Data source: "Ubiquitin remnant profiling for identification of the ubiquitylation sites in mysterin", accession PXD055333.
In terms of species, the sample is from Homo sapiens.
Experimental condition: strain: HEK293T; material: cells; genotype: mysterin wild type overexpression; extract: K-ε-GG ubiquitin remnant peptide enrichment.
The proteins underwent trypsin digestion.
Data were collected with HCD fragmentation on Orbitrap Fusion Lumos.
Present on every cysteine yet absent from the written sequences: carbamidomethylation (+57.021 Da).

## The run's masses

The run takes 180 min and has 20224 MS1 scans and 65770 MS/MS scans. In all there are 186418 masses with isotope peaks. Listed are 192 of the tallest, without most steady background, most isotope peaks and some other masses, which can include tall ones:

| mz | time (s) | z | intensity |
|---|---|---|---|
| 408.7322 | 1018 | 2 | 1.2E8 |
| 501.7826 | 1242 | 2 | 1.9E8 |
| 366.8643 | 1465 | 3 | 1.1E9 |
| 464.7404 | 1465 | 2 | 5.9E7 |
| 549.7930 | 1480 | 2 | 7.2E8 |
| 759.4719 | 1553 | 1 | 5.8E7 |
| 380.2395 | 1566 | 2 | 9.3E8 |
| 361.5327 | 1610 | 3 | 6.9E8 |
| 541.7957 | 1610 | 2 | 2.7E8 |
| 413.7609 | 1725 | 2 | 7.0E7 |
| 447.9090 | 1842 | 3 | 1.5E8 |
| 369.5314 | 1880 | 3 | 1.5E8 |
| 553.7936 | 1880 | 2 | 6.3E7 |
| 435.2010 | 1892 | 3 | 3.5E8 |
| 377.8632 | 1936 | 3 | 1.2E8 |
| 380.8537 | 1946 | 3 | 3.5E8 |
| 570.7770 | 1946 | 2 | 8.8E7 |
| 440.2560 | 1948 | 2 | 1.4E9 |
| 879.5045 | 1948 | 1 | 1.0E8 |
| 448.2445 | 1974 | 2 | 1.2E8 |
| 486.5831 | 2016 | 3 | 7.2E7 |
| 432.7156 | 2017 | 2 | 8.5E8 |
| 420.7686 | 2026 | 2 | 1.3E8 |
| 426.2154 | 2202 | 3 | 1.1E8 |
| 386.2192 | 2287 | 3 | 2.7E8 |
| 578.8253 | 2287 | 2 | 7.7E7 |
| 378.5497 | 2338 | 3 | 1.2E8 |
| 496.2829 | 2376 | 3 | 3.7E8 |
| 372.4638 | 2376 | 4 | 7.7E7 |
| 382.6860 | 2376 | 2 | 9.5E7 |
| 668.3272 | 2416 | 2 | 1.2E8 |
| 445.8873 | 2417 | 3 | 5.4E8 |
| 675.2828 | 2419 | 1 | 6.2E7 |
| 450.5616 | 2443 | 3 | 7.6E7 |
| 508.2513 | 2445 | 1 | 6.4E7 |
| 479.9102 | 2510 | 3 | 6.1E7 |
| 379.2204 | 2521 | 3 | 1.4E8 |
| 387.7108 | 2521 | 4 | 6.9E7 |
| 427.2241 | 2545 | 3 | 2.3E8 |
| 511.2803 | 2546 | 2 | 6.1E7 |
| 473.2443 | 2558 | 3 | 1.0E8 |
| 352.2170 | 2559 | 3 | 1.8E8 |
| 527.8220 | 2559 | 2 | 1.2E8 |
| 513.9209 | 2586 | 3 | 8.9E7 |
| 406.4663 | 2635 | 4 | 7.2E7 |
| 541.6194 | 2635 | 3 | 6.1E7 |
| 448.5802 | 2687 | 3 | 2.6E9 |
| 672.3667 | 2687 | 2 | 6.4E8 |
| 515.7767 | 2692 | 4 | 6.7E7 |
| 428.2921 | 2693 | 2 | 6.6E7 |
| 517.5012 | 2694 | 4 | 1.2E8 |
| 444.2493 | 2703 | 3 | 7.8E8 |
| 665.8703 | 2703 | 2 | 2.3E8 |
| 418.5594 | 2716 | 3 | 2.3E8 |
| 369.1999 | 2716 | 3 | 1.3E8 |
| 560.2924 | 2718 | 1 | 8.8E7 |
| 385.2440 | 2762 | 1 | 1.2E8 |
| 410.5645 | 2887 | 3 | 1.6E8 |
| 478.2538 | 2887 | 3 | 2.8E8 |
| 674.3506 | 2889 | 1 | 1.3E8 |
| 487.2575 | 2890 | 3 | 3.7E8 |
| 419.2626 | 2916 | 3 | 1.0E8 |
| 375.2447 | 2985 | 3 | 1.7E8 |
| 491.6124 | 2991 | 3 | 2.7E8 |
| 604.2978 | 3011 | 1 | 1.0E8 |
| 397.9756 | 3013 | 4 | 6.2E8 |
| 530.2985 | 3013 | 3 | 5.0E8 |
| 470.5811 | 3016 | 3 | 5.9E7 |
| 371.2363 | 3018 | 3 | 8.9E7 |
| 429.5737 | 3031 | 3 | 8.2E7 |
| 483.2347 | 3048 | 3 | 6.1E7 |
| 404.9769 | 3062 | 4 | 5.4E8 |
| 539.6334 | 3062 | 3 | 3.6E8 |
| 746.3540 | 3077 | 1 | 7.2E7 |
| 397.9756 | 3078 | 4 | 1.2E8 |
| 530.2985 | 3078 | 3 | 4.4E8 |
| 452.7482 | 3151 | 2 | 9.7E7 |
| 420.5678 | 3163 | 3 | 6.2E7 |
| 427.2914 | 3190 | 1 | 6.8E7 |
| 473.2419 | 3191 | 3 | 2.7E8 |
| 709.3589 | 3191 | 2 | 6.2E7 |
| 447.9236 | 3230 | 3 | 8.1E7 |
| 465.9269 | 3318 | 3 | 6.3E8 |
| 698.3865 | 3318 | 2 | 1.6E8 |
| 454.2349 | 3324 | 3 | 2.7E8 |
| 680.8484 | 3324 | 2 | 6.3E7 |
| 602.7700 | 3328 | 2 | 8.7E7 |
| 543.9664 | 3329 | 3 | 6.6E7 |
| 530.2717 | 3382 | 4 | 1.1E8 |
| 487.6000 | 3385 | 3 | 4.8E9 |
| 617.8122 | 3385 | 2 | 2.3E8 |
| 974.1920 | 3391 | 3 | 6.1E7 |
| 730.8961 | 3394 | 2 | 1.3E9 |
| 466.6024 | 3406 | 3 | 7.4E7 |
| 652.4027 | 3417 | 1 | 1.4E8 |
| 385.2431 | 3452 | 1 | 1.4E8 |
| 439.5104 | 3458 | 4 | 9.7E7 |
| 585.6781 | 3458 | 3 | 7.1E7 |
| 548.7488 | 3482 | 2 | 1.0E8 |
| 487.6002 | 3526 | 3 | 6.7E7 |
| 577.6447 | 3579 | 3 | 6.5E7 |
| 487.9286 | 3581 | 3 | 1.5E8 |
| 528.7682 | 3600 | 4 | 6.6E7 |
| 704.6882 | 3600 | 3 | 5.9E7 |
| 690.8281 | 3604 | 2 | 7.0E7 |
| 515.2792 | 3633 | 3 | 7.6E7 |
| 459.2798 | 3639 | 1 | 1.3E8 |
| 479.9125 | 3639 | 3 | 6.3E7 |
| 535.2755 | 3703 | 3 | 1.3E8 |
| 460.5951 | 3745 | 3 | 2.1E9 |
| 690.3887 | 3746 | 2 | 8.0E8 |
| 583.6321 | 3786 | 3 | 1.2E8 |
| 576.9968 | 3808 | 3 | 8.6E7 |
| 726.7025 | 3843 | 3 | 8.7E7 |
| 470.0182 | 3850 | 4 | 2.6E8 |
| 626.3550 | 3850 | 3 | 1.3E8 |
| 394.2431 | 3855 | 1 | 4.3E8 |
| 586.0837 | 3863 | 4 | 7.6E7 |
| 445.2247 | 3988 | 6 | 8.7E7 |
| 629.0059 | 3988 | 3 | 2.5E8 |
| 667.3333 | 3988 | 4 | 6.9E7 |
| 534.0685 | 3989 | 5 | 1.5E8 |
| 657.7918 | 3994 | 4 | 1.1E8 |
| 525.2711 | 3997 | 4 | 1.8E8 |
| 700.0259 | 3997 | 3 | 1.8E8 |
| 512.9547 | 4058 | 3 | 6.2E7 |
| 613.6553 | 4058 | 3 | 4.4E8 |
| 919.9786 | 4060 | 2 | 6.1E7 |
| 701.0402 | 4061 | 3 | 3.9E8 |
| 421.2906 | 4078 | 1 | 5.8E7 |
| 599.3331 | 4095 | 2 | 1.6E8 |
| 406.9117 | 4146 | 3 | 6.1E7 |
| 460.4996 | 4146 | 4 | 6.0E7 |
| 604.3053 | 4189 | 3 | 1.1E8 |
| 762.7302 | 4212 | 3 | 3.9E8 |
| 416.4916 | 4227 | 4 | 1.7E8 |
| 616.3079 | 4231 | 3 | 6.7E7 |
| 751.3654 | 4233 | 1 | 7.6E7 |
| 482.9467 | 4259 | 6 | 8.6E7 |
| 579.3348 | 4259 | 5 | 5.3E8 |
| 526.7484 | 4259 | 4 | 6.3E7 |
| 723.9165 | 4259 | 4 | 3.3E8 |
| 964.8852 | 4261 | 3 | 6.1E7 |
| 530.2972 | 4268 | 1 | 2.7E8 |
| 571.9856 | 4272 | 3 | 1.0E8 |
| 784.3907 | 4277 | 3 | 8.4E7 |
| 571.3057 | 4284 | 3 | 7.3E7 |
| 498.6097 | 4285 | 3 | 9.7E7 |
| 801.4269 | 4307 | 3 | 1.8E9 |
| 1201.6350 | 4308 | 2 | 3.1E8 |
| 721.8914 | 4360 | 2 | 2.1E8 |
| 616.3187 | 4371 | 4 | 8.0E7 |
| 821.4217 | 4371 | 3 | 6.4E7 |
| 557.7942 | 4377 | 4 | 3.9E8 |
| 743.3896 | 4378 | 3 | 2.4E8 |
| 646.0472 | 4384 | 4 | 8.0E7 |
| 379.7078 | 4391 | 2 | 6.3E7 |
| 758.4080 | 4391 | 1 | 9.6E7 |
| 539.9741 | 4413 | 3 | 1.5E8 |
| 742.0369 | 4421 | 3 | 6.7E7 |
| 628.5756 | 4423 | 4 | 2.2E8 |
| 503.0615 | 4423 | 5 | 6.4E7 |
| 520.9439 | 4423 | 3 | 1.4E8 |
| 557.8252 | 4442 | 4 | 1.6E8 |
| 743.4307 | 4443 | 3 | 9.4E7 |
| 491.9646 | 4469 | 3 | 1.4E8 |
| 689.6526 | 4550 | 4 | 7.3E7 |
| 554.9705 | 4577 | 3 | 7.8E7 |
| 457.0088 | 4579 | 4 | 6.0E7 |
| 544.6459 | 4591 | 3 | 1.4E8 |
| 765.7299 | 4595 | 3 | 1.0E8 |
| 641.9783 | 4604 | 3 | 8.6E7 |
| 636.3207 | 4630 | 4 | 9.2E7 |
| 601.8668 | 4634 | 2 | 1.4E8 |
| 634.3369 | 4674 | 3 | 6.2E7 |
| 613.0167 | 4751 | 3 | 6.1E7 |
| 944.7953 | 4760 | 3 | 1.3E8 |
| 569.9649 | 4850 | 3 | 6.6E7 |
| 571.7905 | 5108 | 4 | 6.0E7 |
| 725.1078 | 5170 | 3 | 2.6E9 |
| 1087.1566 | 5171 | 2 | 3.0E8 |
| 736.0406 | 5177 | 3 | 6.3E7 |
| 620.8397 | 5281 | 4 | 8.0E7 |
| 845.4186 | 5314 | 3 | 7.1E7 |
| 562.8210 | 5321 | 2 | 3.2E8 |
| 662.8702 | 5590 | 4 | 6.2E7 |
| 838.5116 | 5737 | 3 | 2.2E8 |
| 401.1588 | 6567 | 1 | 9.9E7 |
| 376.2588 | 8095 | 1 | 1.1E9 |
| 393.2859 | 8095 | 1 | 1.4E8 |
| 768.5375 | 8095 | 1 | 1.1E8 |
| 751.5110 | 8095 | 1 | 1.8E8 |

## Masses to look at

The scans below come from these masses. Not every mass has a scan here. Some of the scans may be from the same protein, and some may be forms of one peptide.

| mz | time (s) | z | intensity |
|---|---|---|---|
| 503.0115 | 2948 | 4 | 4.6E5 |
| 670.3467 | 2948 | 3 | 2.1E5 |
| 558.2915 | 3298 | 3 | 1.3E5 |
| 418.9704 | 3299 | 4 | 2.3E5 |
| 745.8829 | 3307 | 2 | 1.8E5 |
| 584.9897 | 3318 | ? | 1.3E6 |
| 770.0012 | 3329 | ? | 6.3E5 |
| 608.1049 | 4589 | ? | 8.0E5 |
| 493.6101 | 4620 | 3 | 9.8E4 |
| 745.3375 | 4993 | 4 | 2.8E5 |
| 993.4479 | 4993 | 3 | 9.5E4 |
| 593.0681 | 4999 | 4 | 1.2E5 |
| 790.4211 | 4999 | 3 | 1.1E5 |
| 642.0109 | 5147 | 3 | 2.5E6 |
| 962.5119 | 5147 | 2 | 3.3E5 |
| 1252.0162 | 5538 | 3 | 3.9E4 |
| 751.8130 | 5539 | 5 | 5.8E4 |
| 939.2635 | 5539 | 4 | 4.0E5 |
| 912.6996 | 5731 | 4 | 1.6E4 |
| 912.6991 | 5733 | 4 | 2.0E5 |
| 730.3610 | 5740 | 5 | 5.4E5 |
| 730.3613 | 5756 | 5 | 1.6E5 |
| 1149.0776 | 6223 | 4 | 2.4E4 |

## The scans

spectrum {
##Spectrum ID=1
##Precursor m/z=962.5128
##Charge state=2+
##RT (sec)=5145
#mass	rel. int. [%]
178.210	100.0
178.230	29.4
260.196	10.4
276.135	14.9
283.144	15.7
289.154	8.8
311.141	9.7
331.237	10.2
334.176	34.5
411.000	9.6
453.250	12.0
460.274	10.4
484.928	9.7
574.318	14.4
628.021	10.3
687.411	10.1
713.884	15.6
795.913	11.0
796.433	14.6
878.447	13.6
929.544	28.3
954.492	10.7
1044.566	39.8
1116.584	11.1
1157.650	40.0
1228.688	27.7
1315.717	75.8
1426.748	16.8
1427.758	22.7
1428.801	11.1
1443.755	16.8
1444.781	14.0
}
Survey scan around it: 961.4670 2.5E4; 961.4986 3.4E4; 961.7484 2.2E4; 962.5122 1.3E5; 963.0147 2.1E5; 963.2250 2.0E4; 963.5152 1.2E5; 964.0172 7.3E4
Peak assignments:
y2+: 260.196
y3+: 331.237
y4+: 460.274
y5+: 574.318
y7+: 929.544
y8+: 1044.566
y9+: 1157.650
y10+: 1228.688
y11+: 1315.717
b3+: 334.176
y12-NH3+: 1426.748
y12-NH3++: 713.884
internal-FQ: 276.135
internal-YF-CO: 283.144
internal-YF: 311.141
y12-NH3+ 13C: 1427.758
Matches:
* VAYFQSALDK(gg)LNEAIK, 0.99

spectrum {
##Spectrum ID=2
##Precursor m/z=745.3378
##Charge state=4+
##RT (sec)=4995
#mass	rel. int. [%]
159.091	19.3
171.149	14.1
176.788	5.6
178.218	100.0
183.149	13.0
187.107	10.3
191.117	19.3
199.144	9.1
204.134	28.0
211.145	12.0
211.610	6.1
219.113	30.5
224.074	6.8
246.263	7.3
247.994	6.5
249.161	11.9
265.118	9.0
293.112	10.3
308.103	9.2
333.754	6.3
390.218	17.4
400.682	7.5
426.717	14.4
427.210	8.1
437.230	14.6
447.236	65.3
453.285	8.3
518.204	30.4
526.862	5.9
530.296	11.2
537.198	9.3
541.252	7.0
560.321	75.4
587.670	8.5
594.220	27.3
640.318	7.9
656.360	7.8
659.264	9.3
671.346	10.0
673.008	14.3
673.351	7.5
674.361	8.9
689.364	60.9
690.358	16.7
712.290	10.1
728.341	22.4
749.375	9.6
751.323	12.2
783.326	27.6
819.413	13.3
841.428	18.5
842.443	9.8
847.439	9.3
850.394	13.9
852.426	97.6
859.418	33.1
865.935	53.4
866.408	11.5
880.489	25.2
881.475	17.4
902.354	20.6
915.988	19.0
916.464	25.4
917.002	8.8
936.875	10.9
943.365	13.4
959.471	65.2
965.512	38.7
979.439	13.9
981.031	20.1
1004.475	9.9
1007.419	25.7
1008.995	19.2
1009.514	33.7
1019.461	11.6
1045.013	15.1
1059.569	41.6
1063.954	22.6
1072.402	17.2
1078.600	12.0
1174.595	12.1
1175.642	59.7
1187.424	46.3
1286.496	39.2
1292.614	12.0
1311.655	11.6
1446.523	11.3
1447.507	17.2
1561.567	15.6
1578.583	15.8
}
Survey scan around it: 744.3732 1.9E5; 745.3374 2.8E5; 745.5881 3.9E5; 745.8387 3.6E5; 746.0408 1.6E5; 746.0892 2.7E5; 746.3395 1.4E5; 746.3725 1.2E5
Peak assignments:
y2+: 204.134
y3+: 390.218
y4+: 447.236
y5+: 560.321
y6+: 689.364
y7+: 852.426
y7++: 426.717
y8+: 965.512
y9+: 1078.600
y10+: 1175.642
b3+: 437.230
b5+: 712.290
b6+: 783.326
b7+: 943.365
b8+: 1072.402
b9+: 1187.424
b9++: 594.220
b10+: 1286.496
b11+: 1446.523
b12+: 1561.567
b13++: 902.354
b15++: 1007.419
b16++: 1063.954
y2-NH3+: 187.107
y6-H2O+: 671.346
internal-PL-CO: 183.149
internal-PL: 211.145
internal-YE-CO: 265.118
internal-YE: 293.112
internal-K(gg)PL: 453.285
internal-CDK(gg): 518.204
imm. W: 159.091
Matches:
* WLHCDACEDVCDK(gg)PLLYEIGWGK, 0.99

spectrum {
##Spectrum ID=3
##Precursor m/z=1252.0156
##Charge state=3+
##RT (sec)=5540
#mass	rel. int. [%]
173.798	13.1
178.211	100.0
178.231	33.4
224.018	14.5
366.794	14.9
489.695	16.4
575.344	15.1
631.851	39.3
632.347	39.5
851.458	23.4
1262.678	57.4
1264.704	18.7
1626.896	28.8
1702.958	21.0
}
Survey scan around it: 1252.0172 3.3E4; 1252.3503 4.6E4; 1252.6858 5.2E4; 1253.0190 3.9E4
Peak assignments:
y11+: 1262.678
y11++: 631.851
y15+: 1626.896
b15++: 851.458
y11++ 13C: 632.347
Matches:
* K(gg)PVAGALDVSFNKFIPLSEPAPVPPIPNEQQLAR, 0.40
* KPVAGALDVSFNK(gg)FIPLSEPAPVPPIPNEQQLAR, 0.20
Too few site-determining ions to place the modification firmly.

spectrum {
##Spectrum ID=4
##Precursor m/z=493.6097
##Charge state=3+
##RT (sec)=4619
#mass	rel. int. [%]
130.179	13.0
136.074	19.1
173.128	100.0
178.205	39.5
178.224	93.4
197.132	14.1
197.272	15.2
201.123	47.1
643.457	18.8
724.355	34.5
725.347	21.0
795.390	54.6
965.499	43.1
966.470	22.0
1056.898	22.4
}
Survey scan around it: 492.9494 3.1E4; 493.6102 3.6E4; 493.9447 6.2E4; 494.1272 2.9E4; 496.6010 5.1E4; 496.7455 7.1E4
Peak assignments:
y4+: 724.355
y5+: 795.390
y7+: 965.499
b2+: 201.123
a2+: 173.128
Matches:
* SILSLGLACFK(gg)R, 0.90

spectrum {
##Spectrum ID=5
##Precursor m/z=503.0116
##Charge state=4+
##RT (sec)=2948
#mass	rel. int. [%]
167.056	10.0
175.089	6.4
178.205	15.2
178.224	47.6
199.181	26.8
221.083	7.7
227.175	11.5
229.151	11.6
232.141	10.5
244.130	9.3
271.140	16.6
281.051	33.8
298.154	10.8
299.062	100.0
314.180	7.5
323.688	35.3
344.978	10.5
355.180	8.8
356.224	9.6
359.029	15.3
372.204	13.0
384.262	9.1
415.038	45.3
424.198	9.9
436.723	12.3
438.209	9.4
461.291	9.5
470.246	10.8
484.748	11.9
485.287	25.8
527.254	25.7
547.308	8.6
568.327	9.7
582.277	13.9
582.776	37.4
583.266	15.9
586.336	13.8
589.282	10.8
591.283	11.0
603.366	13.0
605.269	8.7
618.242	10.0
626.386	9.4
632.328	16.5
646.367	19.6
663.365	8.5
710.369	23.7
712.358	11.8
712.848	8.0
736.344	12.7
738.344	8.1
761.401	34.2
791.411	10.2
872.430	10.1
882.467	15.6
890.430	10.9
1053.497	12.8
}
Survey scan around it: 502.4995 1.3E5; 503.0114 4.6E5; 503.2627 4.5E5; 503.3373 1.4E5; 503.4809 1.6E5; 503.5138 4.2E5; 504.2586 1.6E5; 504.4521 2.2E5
Peak assignments:
y3+: 461.291
y5+: 646.367
y5++: 323.688
y6+: 761.401
y7+: 890.430
y8+: 1053.497
y8++: 527.254
y9++: 591.283
y10++: 712.358
b3+: 372.204
b4+: 485.287
b5+: 586.336
y7-H2O+: 872.430
y9-H2O++: 582.277
y9-NH3++: 582.776
b3-NH3+: 355.180
b5-H2O+: 568.327
Matches:
* KGWLTK(gg)QYEDGQWKK, 0.99

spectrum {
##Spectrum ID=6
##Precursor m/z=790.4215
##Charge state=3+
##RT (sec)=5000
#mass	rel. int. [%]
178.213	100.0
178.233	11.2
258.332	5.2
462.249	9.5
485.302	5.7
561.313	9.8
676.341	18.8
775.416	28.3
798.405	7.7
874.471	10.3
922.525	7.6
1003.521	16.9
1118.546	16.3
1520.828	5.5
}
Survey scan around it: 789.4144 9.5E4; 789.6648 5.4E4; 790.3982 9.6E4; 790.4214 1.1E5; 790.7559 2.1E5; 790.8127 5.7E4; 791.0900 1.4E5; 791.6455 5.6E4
Peak assignments:
y3+: 462.249
y4+: 561.313
y5+: 676.341
y6+: 775.416
y7+: 874.471
y8+: 1003.521
y9+: 1118.546
b8+: 922.525
Matches:
* KLSYVIAFSK(gg)DEVVDVTWR, 0.85
* K(gg)LSYVIAFSKDEVVDVTWR, 0.05
Too few site-determining ions to place the modification firmly.

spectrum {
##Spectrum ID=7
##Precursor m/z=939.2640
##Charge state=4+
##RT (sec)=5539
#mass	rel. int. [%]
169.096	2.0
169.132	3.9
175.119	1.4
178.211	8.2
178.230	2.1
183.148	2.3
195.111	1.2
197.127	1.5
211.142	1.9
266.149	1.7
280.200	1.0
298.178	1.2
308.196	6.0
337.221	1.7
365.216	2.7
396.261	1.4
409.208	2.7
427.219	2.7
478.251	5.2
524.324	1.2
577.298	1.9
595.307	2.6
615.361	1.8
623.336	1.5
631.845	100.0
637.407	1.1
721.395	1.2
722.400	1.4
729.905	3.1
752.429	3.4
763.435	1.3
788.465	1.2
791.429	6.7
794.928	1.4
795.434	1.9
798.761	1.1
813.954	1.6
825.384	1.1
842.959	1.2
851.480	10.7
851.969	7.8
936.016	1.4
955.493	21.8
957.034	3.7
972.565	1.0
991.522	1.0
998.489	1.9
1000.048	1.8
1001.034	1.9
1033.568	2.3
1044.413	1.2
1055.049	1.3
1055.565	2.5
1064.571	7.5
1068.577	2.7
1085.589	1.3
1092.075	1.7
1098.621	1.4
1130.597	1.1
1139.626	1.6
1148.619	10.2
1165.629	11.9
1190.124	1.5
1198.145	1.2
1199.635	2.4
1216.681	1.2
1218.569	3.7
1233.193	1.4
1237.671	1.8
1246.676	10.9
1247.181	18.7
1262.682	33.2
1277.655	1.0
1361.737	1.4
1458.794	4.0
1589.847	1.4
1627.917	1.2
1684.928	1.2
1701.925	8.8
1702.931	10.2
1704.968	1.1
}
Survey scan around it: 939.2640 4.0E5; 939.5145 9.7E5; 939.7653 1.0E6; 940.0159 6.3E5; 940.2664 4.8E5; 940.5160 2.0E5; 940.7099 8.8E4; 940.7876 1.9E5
Peak assignments:
y1+: 175.119
y5+: 615.361
y8+: 955.493
y8++: 478.251
y9+: 1068.577
y10+: 1165.629
y11+: 1262.682
y11++: 631.845
y12+: 1361.737
y13+: 1458.794
y13++: 729.905
y15++: 813.954
b4+: 396.261
b6+: 524.324
b7+: 637.407
b8+: 752.429
b11+: 1085.589
b12+: 1199.635
b13++: 721.395
b14++: 794.928
b15+: 1701.925
b15++: 851.480
b18++: 1000.048
b19++: 1064.571
b21++: 1148.619
b23++: 1246.676
y11-NH3++: 623.336
b3-NH3+: 308.196
b15-NH3++: 842.959
b19-H2O++: 1055.565
b21-H2O++: 1139.626
b23-H2O++: 1237.671
internal-PA: 169.096
internal-PV-CO: 169.132
internal-IP-CO: 183.148
internal-PP: 195.111
internal-PV: 197.127
internal-IP: 211.142
internal-PAP: 266.149
internal-PLS: 298.178
internal-PAPV: 365.216
internal-PLSE: 427.219
internal-PLSEPA: 595.307
b14++ 13C: 795.434
b23++ 13C: 1247.181
b15+ 13C: 1702.931
Matches:
* KPVAGALDVSFNK(gg)FIPLSEPAPVPPIPNEQQLAR, 0.99

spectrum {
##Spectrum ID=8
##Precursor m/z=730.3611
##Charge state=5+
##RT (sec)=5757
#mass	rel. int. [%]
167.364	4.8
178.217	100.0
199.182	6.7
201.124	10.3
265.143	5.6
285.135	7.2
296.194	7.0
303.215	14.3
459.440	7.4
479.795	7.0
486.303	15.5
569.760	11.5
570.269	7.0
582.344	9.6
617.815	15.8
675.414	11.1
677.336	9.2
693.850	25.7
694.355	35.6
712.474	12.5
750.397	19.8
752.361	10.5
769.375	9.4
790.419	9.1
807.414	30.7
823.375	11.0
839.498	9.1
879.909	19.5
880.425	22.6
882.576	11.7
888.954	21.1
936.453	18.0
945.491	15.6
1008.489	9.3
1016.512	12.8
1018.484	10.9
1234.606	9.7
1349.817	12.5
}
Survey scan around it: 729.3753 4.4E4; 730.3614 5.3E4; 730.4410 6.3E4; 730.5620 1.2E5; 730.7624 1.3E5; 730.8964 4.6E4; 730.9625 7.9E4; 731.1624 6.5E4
Peak assignments:
y2+: 303.215
y6+: 677.336
y7+: 790.419
y9+: 1008.489
y13++: 693.850
y14++: 750.397
y15++: 807.414
y16++: 888.954
y17++: 945.491
b7+: 752.361
b13++: 823.375
b14++: 879.909
b15++: 936.453
y16-NH3++: 880.425
b9-H2O++: 570.269
y13++ 13C: 694.355
Matches:
* SVAHEDIK(gg)YEQACILYNLGALHSMLGAMDKR, 0.90

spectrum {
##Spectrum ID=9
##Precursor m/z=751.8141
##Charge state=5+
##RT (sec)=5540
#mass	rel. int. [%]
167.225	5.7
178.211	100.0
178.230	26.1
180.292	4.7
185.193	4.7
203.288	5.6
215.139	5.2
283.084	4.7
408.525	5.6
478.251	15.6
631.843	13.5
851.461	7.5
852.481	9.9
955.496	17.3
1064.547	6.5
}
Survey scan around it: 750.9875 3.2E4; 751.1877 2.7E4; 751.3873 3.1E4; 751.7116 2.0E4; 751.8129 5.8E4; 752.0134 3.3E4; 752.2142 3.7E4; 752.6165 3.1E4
Peak assignments:
y8+: 955.496
y8++: 478.251
y11++: 631.843
y23+++: 852.481
b15++: 851.461
Matches:
* K(gg)PVAGALDVSFNKFIPLSEPAPVPPIPNEQQLAR via the M+1 peak, 0.40
* KPVAGALDVSFNK(gg)FIPLSEPAPVPPIPNEQQLAR via the M+1 peak, 0.20
Too few site-determining ions to place the modification firmly.

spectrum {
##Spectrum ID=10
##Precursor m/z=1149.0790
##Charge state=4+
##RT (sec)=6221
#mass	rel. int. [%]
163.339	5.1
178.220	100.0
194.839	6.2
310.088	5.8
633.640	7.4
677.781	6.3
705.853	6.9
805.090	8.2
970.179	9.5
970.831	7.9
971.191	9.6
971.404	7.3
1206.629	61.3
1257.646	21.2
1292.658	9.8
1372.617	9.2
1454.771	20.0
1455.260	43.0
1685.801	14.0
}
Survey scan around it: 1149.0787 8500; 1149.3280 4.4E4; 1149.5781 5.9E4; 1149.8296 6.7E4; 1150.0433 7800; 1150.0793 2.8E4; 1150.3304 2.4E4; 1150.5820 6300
Peak assignments:
y8+: 971.404
y21++: 1206.629
y23++: 1292.658
y27++: 1454.771
y27+++: 970.179
b10+: 1372.617
b13+: 1685.801
Matches:
* K(gg)LLDQCENQELEAPGGIATPPVYGQLLALYLLHNDMNNAR, 0.60

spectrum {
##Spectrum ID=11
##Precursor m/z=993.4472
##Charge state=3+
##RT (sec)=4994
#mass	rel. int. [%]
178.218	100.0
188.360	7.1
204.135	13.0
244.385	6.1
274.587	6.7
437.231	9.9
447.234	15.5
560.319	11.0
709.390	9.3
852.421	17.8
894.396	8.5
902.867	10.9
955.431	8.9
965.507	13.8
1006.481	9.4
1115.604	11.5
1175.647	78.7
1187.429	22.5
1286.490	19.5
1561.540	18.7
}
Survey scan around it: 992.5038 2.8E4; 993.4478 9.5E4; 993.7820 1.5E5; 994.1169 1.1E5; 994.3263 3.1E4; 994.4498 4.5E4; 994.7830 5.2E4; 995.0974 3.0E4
The same neutral mass as scan 2, in a different charge state and at about the same time. The peaks in common include that scan's b10+, b12+, y2+, y4+, y5+, y7+, y8+ and y10+.
Peak assignments:
y2+: 204.135
y4+: 447.234
y5+: 560.319
y7+: 852.421
y8+: 965.507
y10+: 1175.647
y11++: 709.390
b3+: 437.231
b9+: 1187.429
b10+: 1286.490
b12+: 1561.540
Matches:
* WLHCDACEDVCDK(gg)PLLYEIGWGK, 0.90

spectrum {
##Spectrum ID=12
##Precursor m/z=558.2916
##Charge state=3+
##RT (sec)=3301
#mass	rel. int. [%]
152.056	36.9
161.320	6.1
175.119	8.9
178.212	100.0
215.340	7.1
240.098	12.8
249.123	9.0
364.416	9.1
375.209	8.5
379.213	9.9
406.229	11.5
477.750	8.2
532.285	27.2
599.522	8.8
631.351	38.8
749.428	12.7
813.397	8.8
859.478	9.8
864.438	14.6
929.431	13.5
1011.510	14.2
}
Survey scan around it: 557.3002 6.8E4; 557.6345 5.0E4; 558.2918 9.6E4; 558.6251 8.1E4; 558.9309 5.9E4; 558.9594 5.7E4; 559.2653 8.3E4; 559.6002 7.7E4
Peak assignments:
y1+: 175.119
y3+: 532.285
y4+: 631.351
b3+: 379.213
b7+: 929.431
Matches:
* QLHLCYNIVK(gg)DR, 0.90

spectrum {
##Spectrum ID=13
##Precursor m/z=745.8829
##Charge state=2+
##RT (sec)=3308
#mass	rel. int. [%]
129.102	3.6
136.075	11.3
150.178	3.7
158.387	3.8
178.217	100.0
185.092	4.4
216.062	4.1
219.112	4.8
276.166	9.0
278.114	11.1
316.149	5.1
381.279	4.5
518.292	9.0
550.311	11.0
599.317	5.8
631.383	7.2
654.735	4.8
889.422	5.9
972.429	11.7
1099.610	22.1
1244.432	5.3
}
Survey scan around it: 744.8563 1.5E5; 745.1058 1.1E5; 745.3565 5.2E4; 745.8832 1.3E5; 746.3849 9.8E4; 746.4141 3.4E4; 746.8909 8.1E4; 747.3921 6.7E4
Peak assignments:
y2+: 276.166
y4+: 518.292
y5+: 631.383
y8+: 1099.610
y8++: 550.311
b2+: 278.114
imm. Y: 136.075
Matches:
* YNNPEK(gg)LLETR, 0.99

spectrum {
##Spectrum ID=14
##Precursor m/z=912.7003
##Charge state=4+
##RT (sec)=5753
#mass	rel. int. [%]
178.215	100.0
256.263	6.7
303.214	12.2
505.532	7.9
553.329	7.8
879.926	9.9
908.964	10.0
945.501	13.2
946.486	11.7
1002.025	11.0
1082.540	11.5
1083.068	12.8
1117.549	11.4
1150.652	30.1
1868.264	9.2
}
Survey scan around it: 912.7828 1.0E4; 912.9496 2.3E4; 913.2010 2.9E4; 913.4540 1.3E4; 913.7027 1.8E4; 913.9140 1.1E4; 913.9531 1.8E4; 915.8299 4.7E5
Same neutral mass as scan 8, at another charge and at about the same time. Shared peaks include scan 8's b14++, y2+ and y17++.
Peak assignments:
y2+: 303.214
y17++: 945.501
y18++: 1002.025
y20++: 1117.549
b14++: 879.926
Matches:
* SVAHEDIK(gg)YEQACILYNLGALHSMLGAMDKR, 0.60

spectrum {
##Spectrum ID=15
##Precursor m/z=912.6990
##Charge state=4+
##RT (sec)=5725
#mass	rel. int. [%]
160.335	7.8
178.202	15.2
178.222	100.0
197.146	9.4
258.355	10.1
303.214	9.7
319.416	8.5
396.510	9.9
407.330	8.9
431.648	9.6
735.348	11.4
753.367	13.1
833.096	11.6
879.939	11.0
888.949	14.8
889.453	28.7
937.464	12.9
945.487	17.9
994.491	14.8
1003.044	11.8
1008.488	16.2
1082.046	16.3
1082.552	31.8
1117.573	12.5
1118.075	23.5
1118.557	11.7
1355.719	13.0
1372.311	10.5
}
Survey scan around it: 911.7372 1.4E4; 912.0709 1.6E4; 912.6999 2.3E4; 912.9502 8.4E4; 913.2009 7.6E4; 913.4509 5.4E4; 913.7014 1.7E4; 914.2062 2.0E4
The same neutral mass as scan 8, in a different charge state. Recurring here: that scan's y2+, y9+, y16++ and y17++.
Peak assignments:
y2+: 303.214
y9+: 1008.488
y16++: 888.949
y17++: 945.487
y19++: 1082.046
y20++: 1117.573
b8+: 994.491
y16-H2O++: 879.939
y16++ 13C: 889.453
y19++ 13C: 1082.552
y20++ 13C: 1118.075
Matches:
* SVAHEDIK(gg)YEQACILYNLGALHSMLGAMDKR, 0.60

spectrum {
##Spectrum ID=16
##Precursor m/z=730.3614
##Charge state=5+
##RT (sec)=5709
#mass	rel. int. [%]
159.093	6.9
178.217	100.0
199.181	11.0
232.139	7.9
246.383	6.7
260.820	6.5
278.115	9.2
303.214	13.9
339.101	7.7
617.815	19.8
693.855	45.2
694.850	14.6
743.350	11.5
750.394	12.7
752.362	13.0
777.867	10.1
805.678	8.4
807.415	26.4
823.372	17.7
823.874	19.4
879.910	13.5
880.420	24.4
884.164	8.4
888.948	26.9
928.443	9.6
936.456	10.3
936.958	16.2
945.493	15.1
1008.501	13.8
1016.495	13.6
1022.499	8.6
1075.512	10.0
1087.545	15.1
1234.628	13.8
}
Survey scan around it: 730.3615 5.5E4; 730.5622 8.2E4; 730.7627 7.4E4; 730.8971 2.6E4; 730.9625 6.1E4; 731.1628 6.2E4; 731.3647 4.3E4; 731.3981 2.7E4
The same precursor as scan 8. Recurring here: that scan's b15++, y2+, y9+, y13++, y14++, y15++, y16++ and y17++.
Peak assignments:
y2+: 303.214
y9+: 1008.501
y13++: 693.855
y14++: 750.394
y15++: 807.415
y16++: 888.948
y17++: 945.493
b7+: 752.362
b12++: 743.350
b13++: 823.372
b14++: 879.910
b15++: 936.456
internal-YN: 278.115
b13++ 13C: 823.874
b15++ 13C: 936.958
Matches:
* SVAHEDIK(gg)YEQACILYNLGALHSMLGAMDKR, 0.90

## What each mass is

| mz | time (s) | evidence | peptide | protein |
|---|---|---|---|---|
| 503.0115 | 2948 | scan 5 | KGWLTK(gg)QYEDGQWKK | MPRIP |
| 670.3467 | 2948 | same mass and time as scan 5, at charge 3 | KGWLTK(gg)QYEDGQWKK | MPRIP |
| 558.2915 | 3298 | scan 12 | QLHLCYNIVK(gg)DR | NGLY1 |
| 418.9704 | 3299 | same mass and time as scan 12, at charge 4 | QLHLCYNIVK(gg)DR | NGLY1 |
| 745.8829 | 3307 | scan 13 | YNNPEK(gg)LLETR | NGLY1 |
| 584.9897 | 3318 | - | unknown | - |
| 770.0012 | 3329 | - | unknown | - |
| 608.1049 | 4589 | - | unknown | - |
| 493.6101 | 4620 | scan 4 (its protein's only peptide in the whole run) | SILSLGLACFK(gg)R | TOE1 (rests on one peptide) |
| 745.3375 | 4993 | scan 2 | WLHCDACEDVCDK(gg)PLLYEIGWGK | NGLY1 |
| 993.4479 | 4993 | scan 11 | WLHCDACEDVCDK(gg)PLLYEIGWGK | NGLY1 |
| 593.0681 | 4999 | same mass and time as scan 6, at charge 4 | KLSYVIAFSK(gg)DEVVDVTWR (site uncertain) | NGLY1 |
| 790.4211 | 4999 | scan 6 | KLSYVIAFSK(gg)DEVVDVTWR (site uncertain) | NGLY1 |
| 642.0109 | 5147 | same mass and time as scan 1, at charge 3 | VAYFQSALDK(gg)LNEAIK | PTPN23 |
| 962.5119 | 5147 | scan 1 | VAYFQSALDK(gg)LNEAIK | PTPN23 |
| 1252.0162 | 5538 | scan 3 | K(gg)PVAGALDVSFNKFIPLSEPAPVPPIPNEQQLAR (only a guess) | COPS8, if the peptide is right |
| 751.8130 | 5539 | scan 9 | K(gg)PVAGALDVSFNKFIPLSEPAPVPPIPNEQQLAR via the M+1 peak (only a guess) | COPS8, if the peptide is right |
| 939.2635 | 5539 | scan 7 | KPVAGALDVSFNK(gg)FIPLSEPAPVPPIPNEQQLAR | COPS8 |
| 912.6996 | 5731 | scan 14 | SVAHEDIK(gg)YEQACILYNLGALHSMLGAMDKR (uncertain) | PTPN23, if the peptide is right |
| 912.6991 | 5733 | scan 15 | SVAHEDIK(gg)YEQACILYNLGALHSMLGAMDKR (uncertain) | PTPN23, if the peptide is right |
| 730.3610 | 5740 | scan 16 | SVAHEDIK(gg)YEQACILYNLGALHSMLGAMDKR | PTPN23 |
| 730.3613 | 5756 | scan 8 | SVAHEDIK(gg)YEQACILYNLGALHSMLGAMDKR | PTPN23 |
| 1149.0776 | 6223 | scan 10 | K(gg)LLDQCENQELEAPGGIATPPVYGQLLALYLLHNDMNNAR (uncertain) | COPS8, if the peptide is right |

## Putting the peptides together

- Scans 1, 8 and 16: 2 peptides of Tyrosine-protein phosphatase non-receptor type 23 (PTPN23, Q9H3S7). These scans cover residues 104-134 and 270-285 of its 1636 residues. Scans 14 and 15 may belong here too.
- Scans 2, 6, 11, 12 and 13: 4 peptides of Peptide-N(4)-(N-acetyl-beta-glucosaminyl)asparagine amidase (NGLY1, Q96IV0). These scans cover residues 295-305, 349-390 and 492-503 of its 654 residues.